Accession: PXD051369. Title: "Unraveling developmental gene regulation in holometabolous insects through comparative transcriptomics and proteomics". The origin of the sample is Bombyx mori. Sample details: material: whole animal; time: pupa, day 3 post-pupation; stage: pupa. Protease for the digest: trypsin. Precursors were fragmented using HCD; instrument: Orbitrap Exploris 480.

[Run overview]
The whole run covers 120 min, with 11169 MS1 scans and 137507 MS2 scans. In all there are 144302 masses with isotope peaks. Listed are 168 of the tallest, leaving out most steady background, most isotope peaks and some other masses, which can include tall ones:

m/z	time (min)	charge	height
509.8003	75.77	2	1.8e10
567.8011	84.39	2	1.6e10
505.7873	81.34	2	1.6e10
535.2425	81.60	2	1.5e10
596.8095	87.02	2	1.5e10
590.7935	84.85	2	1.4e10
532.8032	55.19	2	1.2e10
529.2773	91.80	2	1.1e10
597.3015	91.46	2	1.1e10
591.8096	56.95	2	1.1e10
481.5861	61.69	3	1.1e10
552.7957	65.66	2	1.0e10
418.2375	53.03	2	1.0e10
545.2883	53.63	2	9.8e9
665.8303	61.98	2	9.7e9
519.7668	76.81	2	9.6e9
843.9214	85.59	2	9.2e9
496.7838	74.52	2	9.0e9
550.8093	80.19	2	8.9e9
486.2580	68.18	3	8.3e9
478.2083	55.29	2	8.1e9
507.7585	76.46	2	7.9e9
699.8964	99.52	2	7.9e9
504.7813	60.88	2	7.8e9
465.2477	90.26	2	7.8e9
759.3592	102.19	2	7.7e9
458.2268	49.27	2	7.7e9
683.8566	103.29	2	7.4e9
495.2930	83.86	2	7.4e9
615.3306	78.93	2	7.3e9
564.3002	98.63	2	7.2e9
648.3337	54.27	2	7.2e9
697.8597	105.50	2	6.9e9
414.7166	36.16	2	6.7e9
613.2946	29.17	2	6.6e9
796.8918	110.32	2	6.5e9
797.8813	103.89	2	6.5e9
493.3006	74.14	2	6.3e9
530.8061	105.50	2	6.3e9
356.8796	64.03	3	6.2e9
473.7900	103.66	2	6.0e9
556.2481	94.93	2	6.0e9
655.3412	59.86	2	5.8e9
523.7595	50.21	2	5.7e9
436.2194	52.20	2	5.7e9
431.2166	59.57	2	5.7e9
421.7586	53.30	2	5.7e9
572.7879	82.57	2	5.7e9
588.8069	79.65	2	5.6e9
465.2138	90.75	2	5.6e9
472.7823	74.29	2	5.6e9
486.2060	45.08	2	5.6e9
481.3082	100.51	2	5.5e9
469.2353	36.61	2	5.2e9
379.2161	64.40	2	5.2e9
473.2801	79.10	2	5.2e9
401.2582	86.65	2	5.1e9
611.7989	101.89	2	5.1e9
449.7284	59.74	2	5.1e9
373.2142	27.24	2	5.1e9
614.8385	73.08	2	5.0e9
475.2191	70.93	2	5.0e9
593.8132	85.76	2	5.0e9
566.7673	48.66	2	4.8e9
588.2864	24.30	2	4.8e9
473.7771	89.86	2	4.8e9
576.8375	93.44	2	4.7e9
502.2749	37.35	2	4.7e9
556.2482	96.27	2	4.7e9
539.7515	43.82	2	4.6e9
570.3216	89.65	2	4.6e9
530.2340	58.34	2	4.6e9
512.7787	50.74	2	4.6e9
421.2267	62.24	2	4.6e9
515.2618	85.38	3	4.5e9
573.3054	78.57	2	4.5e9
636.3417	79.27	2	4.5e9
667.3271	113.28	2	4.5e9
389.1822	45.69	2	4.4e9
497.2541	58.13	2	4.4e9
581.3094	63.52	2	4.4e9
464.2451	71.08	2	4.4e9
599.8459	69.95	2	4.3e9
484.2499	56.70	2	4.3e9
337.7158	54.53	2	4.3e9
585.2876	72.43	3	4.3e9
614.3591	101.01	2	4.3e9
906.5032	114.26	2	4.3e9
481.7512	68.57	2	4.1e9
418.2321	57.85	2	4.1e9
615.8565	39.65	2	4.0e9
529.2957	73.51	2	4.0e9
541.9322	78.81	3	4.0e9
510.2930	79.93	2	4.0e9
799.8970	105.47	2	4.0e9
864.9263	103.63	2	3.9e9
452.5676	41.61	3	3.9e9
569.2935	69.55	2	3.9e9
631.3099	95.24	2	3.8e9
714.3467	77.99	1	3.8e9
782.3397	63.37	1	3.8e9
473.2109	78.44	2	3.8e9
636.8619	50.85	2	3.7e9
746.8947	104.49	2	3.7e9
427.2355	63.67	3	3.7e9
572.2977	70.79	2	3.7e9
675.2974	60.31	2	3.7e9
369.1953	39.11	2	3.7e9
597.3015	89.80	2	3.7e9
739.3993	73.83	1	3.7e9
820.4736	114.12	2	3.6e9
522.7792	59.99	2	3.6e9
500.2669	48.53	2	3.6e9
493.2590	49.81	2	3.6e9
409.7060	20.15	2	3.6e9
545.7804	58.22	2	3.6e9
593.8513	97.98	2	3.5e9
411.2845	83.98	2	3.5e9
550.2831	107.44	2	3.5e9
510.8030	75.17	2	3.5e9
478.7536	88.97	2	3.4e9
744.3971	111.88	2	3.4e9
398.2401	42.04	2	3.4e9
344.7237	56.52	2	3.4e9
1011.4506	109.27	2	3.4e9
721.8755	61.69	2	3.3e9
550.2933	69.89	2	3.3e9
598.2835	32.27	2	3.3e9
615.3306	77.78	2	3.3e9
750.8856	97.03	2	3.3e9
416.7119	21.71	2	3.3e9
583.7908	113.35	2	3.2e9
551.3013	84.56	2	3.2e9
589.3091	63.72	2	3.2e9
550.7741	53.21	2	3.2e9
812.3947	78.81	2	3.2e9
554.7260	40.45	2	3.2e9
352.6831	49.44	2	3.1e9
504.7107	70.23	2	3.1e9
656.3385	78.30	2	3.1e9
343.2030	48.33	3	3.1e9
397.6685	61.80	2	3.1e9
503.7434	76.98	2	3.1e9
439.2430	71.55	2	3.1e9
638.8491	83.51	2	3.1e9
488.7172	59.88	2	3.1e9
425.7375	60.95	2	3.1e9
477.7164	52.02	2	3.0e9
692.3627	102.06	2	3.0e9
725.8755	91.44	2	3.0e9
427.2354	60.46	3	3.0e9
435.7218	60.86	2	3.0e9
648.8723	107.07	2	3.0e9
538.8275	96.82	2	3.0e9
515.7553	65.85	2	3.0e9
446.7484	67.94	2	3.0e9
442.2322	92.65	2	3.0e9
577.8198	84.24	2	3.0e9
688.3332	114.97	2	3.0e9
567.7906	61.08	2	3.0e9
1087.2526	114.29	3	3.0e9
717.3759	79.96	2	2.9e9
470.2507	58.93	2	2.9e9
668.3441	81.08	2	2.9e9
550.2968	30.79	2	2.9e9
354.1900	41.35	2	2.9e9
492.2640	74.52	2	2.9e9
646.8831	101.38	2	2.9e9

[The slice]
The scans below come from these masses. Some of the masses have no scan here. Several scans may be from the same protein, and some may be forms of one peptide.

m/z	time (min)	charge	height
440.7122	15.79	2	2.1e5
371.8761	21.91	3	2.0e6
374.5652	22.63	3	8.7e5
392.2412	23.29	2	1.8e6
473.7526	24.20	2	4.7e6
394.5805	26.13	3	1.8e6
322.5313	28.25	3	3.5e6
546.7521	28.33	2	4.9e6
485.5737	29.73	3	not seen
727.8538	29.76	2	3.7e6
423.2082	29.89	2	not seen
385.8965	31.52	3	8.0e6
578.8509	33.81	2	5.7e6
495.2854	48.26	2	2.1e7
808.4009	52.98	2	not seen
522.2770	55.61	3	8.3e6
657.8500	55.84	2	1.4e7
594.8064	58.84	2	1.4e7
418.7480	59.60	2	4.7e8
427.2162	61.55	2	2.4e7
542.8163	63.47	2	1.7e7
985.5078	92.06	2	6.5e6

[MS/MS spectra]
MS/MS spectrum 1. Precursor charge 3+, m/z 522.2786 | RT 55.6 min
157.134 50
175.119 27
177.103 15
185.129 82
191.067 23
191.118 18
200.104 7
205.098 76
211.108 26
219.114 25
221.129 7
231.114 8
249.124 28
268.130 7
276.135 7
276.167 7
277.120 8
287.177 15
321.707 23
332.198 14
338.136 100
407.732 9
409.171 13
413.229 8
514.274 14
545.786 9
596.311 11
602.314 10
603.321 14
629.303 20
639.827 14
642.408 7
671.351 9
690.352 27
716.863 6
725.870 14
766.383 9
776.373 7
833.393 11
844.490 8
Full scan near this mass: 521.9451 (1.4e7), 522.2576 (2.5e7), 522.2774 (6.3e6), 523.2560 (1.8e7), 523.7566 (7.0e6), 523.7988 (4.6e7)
Peak labels: 185.129 is b2, 157.134 is a2, 175.119 is y1, 690.352 is y12²⁺, 321.707 is y5²⁺, 725.870 is y13²⁺, 639.827 is y11²⁺, 603.321 is b6-H2O, 596.311 is y10²⁺, 545.786 is y9²⁺, 407.732 is y7²⁺, 642.408 is y5, 716.863 is y13-H2O²⁺
Sequence: LATSTFEGDTPIRR picked at isotope +1
Assignment confidence: secure
Protein: FHA domain-containing protein (A0A8R2M7Q2)

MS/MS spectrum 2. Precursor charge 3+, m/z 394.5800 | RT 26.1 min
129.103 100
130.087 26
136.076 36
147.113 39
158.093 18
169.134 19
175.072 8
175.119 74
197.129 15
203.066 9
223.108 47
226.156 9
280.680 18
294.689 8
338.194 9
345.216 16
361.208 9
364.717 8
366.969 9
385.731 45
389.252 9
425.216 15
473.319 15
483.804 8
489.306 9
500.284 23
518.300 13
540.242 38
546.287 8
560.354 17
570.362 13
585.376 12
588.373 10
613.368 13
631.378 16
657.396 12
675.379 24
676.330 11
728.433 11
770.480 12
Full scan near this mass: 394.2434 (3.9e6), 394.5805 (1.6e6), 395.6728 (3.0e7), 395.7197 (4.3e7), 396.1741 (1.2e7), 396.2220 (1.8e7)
Peak labels: 129.103 is y1-H2O, 147.113 is y1, 130.087 is y1-NH3, 345.216 is y3, 570.362 is y5, 770.480 is y7, 657.396 is y6, 483.804 is y9²⁺
Sequence: KSPVLSPKPTK
Assignment confidence: secure
Protein: FHA domain-containing protein (A0A8R2M7Q2)

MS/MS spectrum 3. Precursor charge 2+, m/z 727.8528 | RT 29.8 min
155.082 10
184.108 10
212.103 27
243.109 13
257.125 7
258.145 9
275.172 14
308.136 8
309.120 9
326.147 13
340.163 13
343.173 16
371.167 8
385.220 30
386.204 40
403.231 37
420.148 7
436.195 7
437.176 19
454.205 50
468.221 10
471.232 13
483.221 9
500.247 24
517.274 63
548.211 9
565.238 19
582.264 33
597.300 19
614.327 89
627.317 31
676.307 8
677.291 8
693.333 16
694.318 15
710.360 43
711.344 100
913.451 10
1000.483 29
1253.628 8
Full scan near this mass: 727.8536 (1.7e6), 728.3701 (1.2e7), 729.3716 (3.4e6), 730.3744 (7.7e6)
Peak labels: 627.317 is y12²⁺, 1000.483 is y9, 913.451 is y8, 1253.628 is y12
Sequence: SNPGVSGNETLHSR
Assignment confidence: uncertain
Protein: FHA domain-containing protein (A0A8R2M7Q2), if the peptide is right

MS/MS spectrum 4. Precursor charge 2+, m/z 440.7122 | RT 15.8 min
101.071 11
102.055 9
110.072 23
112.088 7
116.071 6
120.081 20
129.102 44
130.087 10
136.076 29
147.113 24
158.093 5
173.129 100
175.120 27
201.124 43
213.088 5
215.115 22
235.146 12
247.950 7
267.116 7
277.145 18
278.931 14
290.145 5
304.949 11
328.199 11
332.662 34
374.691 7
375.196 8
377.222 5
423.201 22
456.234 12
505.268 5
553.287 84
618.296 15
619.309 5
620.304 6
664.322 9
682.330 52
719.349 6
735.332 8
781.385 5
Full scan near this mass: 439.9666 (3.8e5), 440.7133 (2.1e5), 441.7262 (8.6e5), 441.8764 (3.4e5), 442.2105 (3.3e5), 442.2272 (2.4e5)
Peak labels: none
Sequence: unknown

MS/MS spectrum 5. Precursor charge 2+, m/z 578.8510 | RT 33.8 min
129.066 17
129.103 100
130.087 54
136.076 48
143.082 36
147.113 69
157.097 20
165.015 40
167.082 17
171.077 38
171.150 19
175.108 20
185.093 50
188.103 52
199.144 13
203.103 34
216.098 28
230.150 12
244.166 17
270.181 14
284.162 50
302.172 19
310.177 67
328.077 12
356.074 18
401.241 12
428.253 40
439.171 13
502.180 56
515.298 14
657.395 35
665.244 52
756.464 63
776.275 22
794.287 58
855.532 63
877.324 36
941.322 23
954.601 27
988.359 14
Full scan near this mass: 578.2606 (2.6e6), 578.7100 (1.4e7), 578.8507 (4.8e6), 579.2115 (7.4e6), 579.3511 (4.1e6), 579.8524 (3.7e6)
Peak labels: 129.103 is y1-H2O, 147.113 is y1, 855.532 is y8, 756.464 is y7, 130.087 is y1-NH3, 284.162 is b3-H2O, 185.093 is b2-H2O, 428.253 is y4, 657.395 is y6, 203.103 is b2, 954.601 is y9, 175.108 is a2, 302.172 is b3, 244.166 is y2, 401.241 is b4
Sequence: TTVVVTKPSPK
Assignment confidence: secure
Protein: FHA domain-containing protein (A0A8R2M7Q2)

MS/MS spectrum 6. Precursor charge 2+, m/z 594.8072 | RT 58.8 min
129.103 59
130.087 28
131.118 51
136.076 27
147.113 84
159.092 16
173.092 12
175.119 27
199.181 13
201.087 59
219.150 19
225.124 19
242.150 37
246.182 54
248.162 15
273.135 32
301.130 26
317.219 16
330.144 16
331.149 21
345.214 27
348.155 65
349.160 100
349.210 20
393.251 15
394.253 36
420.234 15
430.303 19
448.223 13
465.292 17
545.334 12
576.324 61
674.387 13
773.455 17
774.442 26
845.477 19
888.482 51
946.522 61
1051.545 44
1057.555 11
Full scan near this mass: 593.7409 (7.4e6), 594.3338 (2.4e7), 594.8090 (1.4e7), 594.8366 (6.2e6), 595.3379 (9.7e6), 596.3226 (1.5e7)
Peak labels: 888.482 is y8, 1051.545 is y9, 273.135 is a2, 136.076 is immonium Y, 175.119 is y1, 301.130 is b2, 773.455 is y7, 330.144 is y3-NH3, 674.387 is y6
Sequence: HYDVITLGDR
Assignment confidence: secure
Protein: FHA domain-containing protein (A0A8R2M7Q2)
Likely interfering peptide: LQTATQDLGLK/2 at m/z 594.34, with 147.113 is y1, 242.150 is b2, 317.219 is y3, 430.303 is y4, 545.334 is y5, 774.442 is y7, 845.477 is y8, 946.522 is y9

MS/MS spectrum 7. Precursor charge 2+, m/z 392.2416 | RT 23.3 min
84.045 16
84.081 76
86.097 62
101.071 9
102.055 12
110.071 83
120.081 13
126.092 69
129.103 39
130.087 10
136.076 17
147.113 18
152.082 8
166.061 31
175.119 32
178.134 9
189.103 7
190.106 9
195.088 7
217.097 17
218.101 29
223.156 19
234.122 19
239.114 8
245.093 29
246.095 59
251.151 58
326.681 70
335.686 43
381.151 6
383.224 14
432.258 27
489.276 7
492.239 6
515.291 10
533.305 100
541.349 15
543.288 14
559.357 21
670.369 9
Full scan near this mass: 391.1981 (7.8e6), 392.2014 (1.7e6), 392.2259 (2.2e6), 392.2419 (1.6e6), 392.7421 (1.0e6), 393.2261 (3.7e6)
Peak labels: none
Sequence: no reliable match

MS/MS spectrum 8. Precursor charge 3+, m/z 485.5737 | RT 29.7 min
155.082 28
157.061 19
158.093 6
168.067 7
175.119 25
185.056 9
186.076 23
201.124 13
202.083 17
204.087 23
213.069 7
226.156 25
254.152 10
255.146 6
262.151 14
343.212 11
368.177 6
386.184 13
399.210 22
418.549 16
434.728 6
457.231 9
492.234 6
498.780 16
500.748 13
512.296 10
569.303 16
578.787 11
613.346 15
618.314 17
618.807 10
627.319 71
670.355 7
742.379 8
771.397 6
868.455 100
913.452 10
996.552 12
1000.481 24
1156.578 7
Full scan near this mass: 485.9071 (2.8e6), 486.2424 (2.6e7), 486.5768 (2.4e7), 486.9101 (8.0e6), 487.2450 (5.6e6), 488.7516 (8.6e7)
Peak labels: 627.319 is y12²⁺, 155.082 is int(PG), 175.119 is y1, 1000.481 is y9, 399.210 is y3, 618.314 is y12-H2O²⁺, 202.083 is b2, 418.549 is y12³⁺, 613.346 is y5, 262.151 is y2, 500.748 is y9²⁺, 578.787 is y11²⁺, 913.452 is y8, 618.807 is y12-NH3²⁺, 512.296 is y4, 254.152 is int(PGV), 185.056 is b2-NH3, 457.231 is y8²⁺, 742.379 is y6, 1156.578 is y11, 492.234 is y9-NH3²⁺, 158.093 is y1-NH3
Sequence: SNPGVSGNETLHSR
Assignment confidence: secure
Protein: FHA domain-containing protein (A0A8R2M7Q2)

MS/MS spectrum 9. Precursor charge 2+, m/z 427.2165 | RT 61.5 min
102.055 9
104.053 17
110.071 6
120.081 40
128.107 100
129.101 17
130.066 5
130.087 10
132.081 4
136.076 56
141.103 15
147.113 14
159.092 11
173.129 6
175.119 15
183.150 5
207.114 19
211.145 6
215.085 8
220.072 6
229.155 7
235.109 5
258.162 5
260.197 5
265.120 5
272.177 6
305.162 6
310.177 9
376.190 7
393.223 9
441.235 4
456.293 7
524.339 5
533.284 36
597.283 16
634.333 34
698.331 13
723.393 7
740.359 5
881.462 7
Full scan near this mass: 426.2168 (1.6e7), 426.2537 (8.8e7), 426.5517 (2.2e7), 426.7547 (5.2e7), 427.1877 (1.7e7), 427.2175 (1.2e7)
Peak labels: none
Sequence: no confident match

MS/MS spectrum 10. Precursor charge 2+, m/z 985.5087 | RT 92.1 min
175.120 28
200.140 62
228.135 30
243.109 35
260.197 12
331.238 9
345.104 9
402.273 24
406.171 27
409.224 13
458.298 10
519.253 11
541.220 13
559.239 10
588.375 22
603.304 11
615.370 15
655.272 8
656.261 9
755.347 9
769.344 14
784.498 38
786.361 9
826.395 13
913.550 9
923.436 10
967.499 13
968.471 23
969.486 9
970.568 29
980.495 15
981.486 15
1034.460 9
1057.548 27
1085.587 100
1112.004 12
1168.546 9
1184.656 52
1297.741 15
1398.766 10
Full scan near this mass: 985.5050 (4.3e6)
Peak labels: 1085.587 is y11, 200.140 is a2, 1184.656 is y12, 784.498 is y8, 228.135 is b2, 970.568 is y10, 402.273 is y4, 588.375 is y6, 1297.741 is y13, 769.344 is b8-NH3, 260.197 is y2, 913.550 is y9, 331.238 is y3, 656.261 is b7-NH3, 786.361 is b8, 345.104 is int(GDGD), 655.272 is b7-H2O
Sequence: NIGDGDTLVN[Deamidated]GEPVSVAALK
Assignment confidence: secure
Protein: FHA domain-containing protein (A0A8R2M7Q2)

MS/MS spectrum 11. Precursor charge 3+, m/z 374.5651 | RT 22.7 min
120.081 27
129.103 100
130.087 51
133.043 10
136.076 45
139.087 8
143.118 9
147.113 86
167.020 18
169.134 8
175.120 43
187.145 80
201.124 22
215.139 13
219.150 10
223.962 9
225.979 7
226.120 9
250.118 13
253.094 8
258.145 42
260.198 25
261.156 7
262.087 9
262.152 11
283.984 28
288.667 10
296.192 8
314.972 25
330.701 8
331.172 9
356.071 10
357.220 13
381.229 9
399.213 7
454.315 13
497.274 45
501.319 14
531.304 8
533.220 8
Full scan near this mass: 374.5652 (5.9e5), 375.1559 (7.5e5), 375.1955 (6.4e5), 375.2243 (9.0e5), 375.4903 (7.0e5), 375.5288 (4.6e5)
Peak labels: 129.103 is y1-H2O, 147.113 is y1, 130.087 is y1-NH3, 120.081 is b2-NH3²⁺, 454.315 is b4, 219.150 is b4-NH3²⁺, 381.229 is b7-H2O²⁺, 296.192 is b5²⁺, 531.304 is y5, 330.701 is b6-H2O²⁺
Sequence: RVVVHSTPVK
Assignment confidence: uncertain
Protein: FHA domain-containing protein (A0A8R2M7Q2), if the peptide is right

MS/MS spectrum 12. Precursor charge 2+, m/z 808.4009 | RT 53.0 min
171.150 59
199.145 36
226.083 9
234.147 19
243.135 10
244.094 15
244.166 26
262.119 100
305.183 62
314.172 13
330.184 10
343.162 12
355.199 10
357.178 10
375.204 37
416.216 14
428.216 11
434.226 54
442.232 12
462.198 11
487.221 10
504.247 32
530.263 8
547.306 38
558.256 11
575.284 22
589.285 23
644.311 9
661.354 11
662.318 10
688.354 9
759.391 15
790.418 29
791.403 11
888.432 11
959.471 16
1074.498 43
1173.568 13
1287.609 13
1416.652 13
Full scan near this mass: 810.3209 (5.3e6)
Peak labels: 171.150 is a2, 1074.498 is y10, 199.145 is b2, 244.166 is y2, 589.285 is y5, 959.471 is y9, 759.391 is y7, 1287.609 is y12, 1173.568 is y11, 1416.652 is y13, 442.232 is b4, 343.162 is int(VEN), 888.432 is y8, 355.199 is y3-H2O, 688.354 is y6, 644.311 is y12²⁺
Sequence: VVENVDAEAVSEEPK picked at isotope +1
Assignment confidence: secure
Protein: FHA domain-containing protein (A0A8R2M7Q2)

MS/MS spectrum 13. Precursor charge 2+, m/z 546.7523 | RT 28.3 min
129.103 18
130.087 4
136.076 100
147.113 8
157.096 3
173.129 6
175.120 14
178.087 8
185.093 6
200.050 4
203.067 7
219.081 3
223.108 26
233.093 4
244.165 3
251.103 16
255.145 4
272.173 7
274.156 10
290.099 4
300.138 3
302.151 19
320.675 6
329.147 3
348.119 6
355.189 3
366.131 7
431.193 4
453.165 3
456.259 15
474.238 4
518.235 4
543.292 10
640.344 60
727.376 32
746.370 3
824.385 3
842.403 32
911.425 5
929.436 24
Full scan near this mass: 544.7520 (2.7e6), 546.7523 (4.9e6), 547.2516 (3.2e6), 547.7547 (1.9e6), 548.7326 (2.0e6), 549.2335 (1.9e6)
Peak labels: 136.076 is immonium Y, 640.344 is y6, 727.376 is y7, 842.403 is y8, 223.108 is a2, 929.436 is y9, 251.103 is b2, 456.259 is y4, 175.120 is y1, 543.292 is y5, 366.131 is b3, 272.173 is y2, 203.067 is int(SD), 348.119 is b3-H2O, 320.675 is y6²⁺, 185.093 is int(SP), 911.425 is y9-H2O, 290.099 is int(SDS), 255.145 is y2-NH3, 233.093 is b2-H2O, 453.165 is b4, 824.385 is y8-H2O, 157.096 is int(SP-CO), 355.189 is y7-H2O²⁺
Sequence: YSDSPSPSPR
Assignment confidence: secure
Protein: FHA domain-containing protein (A0A8R2M7Q2)

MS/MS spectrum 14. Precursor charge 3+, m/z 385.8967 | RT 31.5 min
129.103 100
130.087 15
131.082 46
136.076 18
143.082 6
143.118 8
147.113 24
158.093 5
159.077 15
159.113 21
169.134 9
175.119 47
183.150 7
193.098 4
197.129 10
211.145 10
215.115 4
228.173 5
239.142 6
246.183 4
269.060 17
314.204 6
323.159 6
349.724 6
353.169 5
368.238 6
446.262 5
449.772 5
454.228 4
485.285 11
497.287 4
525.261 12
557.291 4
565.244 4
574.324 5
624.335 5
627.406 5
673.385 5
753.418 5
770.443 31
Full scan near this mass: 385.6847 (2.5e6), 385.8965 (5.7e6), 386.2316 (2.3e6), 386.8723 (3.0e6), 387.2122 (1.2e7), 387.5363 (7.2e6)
Peak labels: 129.103 is y1-H2O, 131.082 is a2, 770.443 is y7, 147.113 is y1, 159.113 is y3²⁺, 130.087 is y1-NH3, 159.077 is b2, 228.173 is y2-H2O, 446.262 is y4, 624.335 is int(PVQEAV), 574.324 is y5, 753.418 is y7-NH3, 449.772 is y8²⁺, 673.385 is y6, 557.291 is y5-NH3, 246.183 is y2, 454.228 is int(PVQE)
Sequence: SAVKPVQEAVK
Assignment confidence: secure
Protein: FHA domain-containing protein (A0A8R2M7Q2)

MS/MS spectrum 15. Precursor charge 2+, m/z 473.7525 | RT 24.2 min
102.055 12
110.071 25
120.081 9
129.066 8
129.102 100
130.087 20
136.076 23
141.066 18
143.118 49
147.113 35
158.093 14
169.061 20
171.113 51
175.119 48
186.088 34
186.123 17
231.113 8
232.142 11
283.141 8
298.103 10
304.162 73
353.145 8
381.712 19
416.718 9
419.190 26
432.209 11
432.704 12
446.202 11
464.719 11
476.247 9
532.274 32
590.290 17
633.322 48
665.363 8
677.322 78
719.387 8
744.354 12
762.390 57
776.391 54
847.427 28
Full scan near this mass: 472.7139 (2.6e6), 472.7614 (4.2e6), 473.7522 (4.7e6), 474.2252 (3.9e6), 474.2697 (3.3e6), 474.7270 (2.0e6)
Peak labels: 677.322 is y6, 304.162 is y2, 776.391 is y7, 171.113 is b2, 143.118 is a2, 175.119 is y1, 847.427 is y8, 590.290 is y5, 158.093 is y1-NH3, 102.055 is immonium E, 476.247 is y4
Sequence: VAVSNTAER
Assignment confidence: secure
Protein: FHA domain-containing protein (A0A8R2M7Q2)

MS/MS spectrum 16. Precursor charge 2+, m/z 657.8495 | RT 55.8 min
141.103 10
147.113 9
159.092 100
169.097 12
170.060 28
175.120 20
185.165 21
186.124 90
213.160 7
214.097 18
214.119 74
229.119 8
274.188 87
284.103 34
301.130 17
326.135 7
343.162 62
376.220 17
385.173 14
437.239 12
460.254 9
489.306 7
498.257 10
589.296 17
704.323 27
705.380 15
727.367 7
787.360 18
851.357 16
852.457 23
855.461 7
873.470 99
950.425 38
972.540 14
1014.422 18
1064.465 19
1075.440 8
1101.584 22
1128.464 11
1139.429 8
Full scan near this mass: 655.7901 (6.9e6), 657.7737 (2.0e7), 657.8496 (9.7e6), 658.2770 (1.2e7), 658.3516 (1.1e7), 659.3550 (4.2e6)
Peak labels: 873.470 is y8, 186.124 is a2, 214.119 is b2, 343.162 is b3, 1101.584 is y10, 376.220 is y3, 705.380 is y6, 972.540 is y9, 385.173 is int(PASE), 169.097 is int(PA), 437.239 is y8²⁺, 498.257 is int(PASEI), 141.103 is int(PA-CO), 147.113 is y1, 229.119 is int(VE), 489.306 is y4, 855.461 is y8-H2O, 326.135 is b3-NH3
Sequence: NVEVPASEITQK
Assignment confidence: secure
Protein: FHA domain-containing protein (A0A8R2M7Q2)
Likely interfering peptide: WNYM[Oxidation]DEADVR/2 at m/z 657.77, with 175.120 is y1, 274.188 is y2, 301.130 is b2, 460.254 is y4, 589.296 is y5, 704.323 is y6, 851.357 is y7, 1014.422 is y8, 1128.464 is y9

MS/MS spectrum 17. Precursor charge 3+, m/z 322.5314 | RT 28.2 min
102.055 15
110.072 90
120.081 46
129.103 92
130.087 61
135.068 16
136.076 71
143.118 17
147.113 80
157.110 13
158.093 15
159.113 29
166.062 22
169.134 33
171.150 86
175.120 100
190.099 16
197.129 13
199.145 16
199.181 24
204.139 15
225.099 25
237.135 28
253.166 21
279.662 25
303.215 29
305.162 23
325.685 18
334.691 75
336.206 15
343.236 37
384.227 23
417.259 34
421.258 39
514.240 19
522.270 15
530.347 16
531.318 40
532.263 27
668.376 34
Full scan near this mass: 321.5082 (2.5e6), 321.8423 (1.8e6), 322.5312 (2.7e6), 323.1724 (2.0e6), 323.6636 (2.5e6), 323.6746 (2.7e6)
Peak labels: 129.103 is y1-H2O, 110.072 is immonium H, 171.150 is a2, 147.113 is y1, 334.691 is y6²⁺, 130.087 is y1-NH3, 531.318 is y5, 343.236 is y3, 417.259 is b4-H2O, 668.376 is y6, 169.134 is int(PV-CO), 237.135 is int(VH), 225.099 is int(HS), 384.227 is y7²⁺, 325.685 is y6-H2O²⁺, 199.145 is b2, 336.206 is int(VVH), 197.129 is int(PV)
Sequence: VVVHSTPVK
Assignment confidence: secure
Protein: FHA domain-containing protein (A0A8R2M7Q2)

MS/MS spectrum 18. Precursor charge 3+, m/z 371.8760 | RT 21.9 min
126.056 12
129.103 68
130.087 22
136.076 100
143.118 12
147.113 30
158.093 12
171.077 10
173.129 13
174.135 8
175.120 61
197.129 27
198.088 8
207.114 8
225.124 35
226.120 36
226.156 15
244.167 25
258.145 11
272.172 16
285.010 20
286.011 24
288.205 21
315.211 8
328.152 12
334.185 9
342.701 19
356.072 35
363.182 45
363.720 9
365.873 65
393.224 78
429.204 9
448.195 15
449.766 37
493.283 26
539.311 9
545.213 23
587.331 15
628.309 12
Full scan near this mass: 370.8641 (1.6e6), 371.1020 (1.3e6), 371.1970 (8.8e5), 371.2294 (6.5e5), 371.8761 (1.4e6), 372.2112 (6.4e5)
Peak labels: 393.224 is y6²⁺, 365.873 is prec-H2O³⁺, 175.120 is y1, 449.766 is y7²⁺, 493.283 is y8²⁺, 342.701 is y5²⁺, 272.172 is y2, 158.093 is y1-NH3, 539.311 is y4-NH3, 334.185 is y5-NH3²⁺, 198.088 is b2-H2O
Sequence: QSLTQQRPR
Assignment confidence: secure
Protein: FHA domain-containing protein (A0A8R2M7Q2)

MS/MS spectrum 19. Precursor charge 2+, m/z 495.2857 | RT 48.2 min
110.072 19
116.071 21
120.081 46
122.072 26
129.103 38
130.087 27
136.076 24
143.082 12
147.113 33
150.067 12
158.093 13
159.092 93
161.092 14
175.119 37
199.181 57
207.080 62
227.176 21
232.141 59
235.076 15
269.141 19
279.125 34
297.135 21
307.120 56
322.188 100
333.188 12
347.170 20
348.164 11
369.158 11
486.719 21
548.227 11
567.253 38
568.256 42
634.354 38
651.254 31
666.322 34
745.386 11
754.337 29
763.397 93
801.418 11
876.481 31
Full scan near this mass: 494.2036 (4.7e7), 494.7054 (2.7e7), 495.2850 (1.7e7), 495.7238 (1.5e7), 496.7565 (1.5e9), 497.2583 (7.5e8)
Peak labels: 763.397 is y7, 199.181 is a2, 634.354 is y6, 175.119 is y1, 876.481 is y8, 227.176 is b2, 158.093 is y1-NH3, 333.188 is y3, 745.386 is y7-H2O
Sequence: ILESTIGTR
Assignment confidence: secure
Protein: FHA domain-containing protein (A0A8R2M7Q2)

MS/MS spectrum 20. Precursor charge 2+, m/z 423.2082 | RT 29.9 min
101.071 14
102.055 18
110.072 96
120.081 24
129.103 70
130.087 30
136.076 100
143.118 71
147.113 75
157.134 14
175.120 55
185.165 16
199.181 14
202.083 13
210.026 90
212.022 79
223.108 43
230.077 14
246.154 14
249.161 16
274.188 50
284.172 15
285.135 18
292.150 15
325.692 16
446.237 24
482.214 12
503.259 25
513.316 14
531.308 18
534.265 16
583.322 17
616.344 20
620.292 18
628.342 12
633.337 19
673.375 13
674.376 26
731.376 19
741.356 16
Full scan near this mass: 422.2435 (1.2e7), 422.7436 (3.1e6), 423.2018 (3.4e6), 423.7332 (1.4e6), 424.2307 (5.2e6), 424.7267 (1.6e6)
Peak labels: 175.120 is y1, 274.188 is y2, 503.259 is y4, 616.344 is y5, 731.376 is y6, 230.077 is b2, 202.083 is a2
Sequence: NDLNDVR
Assignment confidence: secure
Protein: FHA domain-containing protein (A0A8R2M7Q2)

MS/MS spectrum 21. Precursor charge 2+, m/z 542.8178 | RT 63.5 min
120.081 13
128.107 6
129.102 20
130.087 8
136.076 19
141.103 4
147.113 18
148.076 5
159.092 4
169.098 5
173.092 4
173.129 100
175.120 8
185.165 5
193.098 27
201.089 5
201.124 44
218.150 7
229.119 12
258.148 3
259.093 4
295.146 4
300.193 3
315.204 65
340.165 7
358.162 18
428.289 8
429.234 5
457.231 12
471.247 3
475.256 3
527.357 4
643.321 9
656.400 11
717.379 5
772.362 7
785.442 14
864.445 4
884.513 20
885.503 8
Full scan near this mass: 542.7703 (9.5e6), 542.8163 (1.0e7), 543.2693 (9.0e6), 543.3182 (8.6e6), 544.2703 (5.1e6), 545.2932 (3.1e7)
Peak labels: 173.129 is a2, 315.204 is y3, 201.124 is b2, 129.102 is y1-H2O, 884.513 is y8, 358.162 is int(VEE), 147.113 is y1, 785.442 is y7, 457.231 is int(VVEE), 229.119 is int(VE), 656.400 is y6, 428.289 is y4, 130.087 is y1-NH3, 218.150 is y2, 169.098 is int(PA), 429.234 is b4, 141.103 is int(PA-CO), 259.093 is int(EE), 527.357 is y5, 471.247 is int(EEVI), 300.193 is b3
Sequence: TVVEEVIPAK
Assignment confidence: secure
Protein: FHA domain-containing protein (A0A8R2M7Q2)

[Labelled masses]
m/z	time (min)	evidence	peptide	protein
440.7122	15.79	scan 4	unknown	-
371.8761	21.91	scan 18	QSLTQQRPR	FHA domain-containing protein (A0A8R2M7Q2)
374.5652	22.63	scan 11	RVVVHSTPVK (only a guess)	FHA domain-containing protein (A0A8R2M7Q2), if the peptide is right
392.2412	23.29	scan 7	unknown	-
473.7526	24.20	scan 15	VAVSNTAER	FHA domain-containing protein (A0A8R2M7Q2)
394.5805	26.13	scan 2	KSPVLSPKPTK	FHA domain-containing protein (A0A8R2M7Q2)
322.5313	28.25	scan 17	VVVHSTPVK	FHA domain-containing protein (A0A8R2M7Q2)
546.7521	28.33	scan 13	YSDSPSPSPR	FHA domain-containing protein (A0A8R2M7Q2)
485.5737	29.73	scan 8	SNPGVSGNETLHSR	FHA domain-containing protein (A0A8R2M7Q2)
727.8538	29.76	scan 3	SNPGVSGNETLHSR (uncertain)	FHA domain-containing protein (A0A8R2M7Q2), if the peptide is right
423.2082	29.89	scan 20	NDLNDVR	FHA domain-containing protein (A0A8R2M7Q2)
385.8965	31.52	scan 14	SAVKPVQEAVK	FHA domain-containing protein (A0A8R2M7Q2)
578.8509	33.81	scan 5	TTVVVTKPSPK	FHA domain-containing protein (A0A8R2M7Q2)
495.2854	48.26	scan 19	ILESTIGTR	FHA domain-containing protein (A0A8R2M7Q2)
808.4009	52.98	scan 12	VVENVDAEAVSEEPK picked at isotope +1	FHA domain-containing protein (A0A8R2M7Q2)
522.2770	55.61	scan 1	LATSTFEGDTPIRR picked at isotope +1	FHA domain-containing protein (A0A8R2M7Q2)
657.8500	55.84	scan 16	NVEVPASEITQK	FHA domain-containing protein (A0A8R2M7Q2)
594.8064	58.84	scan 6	HYDVITLGDR	FHA domain-containing protein (A0A8R2M7Q2)
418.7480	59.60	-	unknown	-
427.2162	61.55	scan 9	unknown	-
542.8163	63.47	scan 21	TVVEEVIPAK	FHA domain-containing protein (A0A8R2M7Q2)
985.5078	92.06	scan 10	NIGDGDTLVN[Deamidated]GEPVSVAALK	FHA domain-containing protein (A0A8R2M7Q2)

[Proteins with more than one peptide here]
- Scans 1, 2, 5, 6, 8, 10, 12, 13, 14, 15, 16, 17, 18, 19, 20 and 21: 16 peptides of FHA domain-containing protein (A0A8R2M7Q2). These scans cover residues 61-90, 465-474, 484-492, 499-507, 631-644, 836-846, 1044-1050, 1195-1208, 1265-1273, 1387-1397, 1443-1453, 1564-1575, 1616-1625, 1633-1647 and 1674-1682 of its 1764 residues. Scans 3 and 11 may belong here too.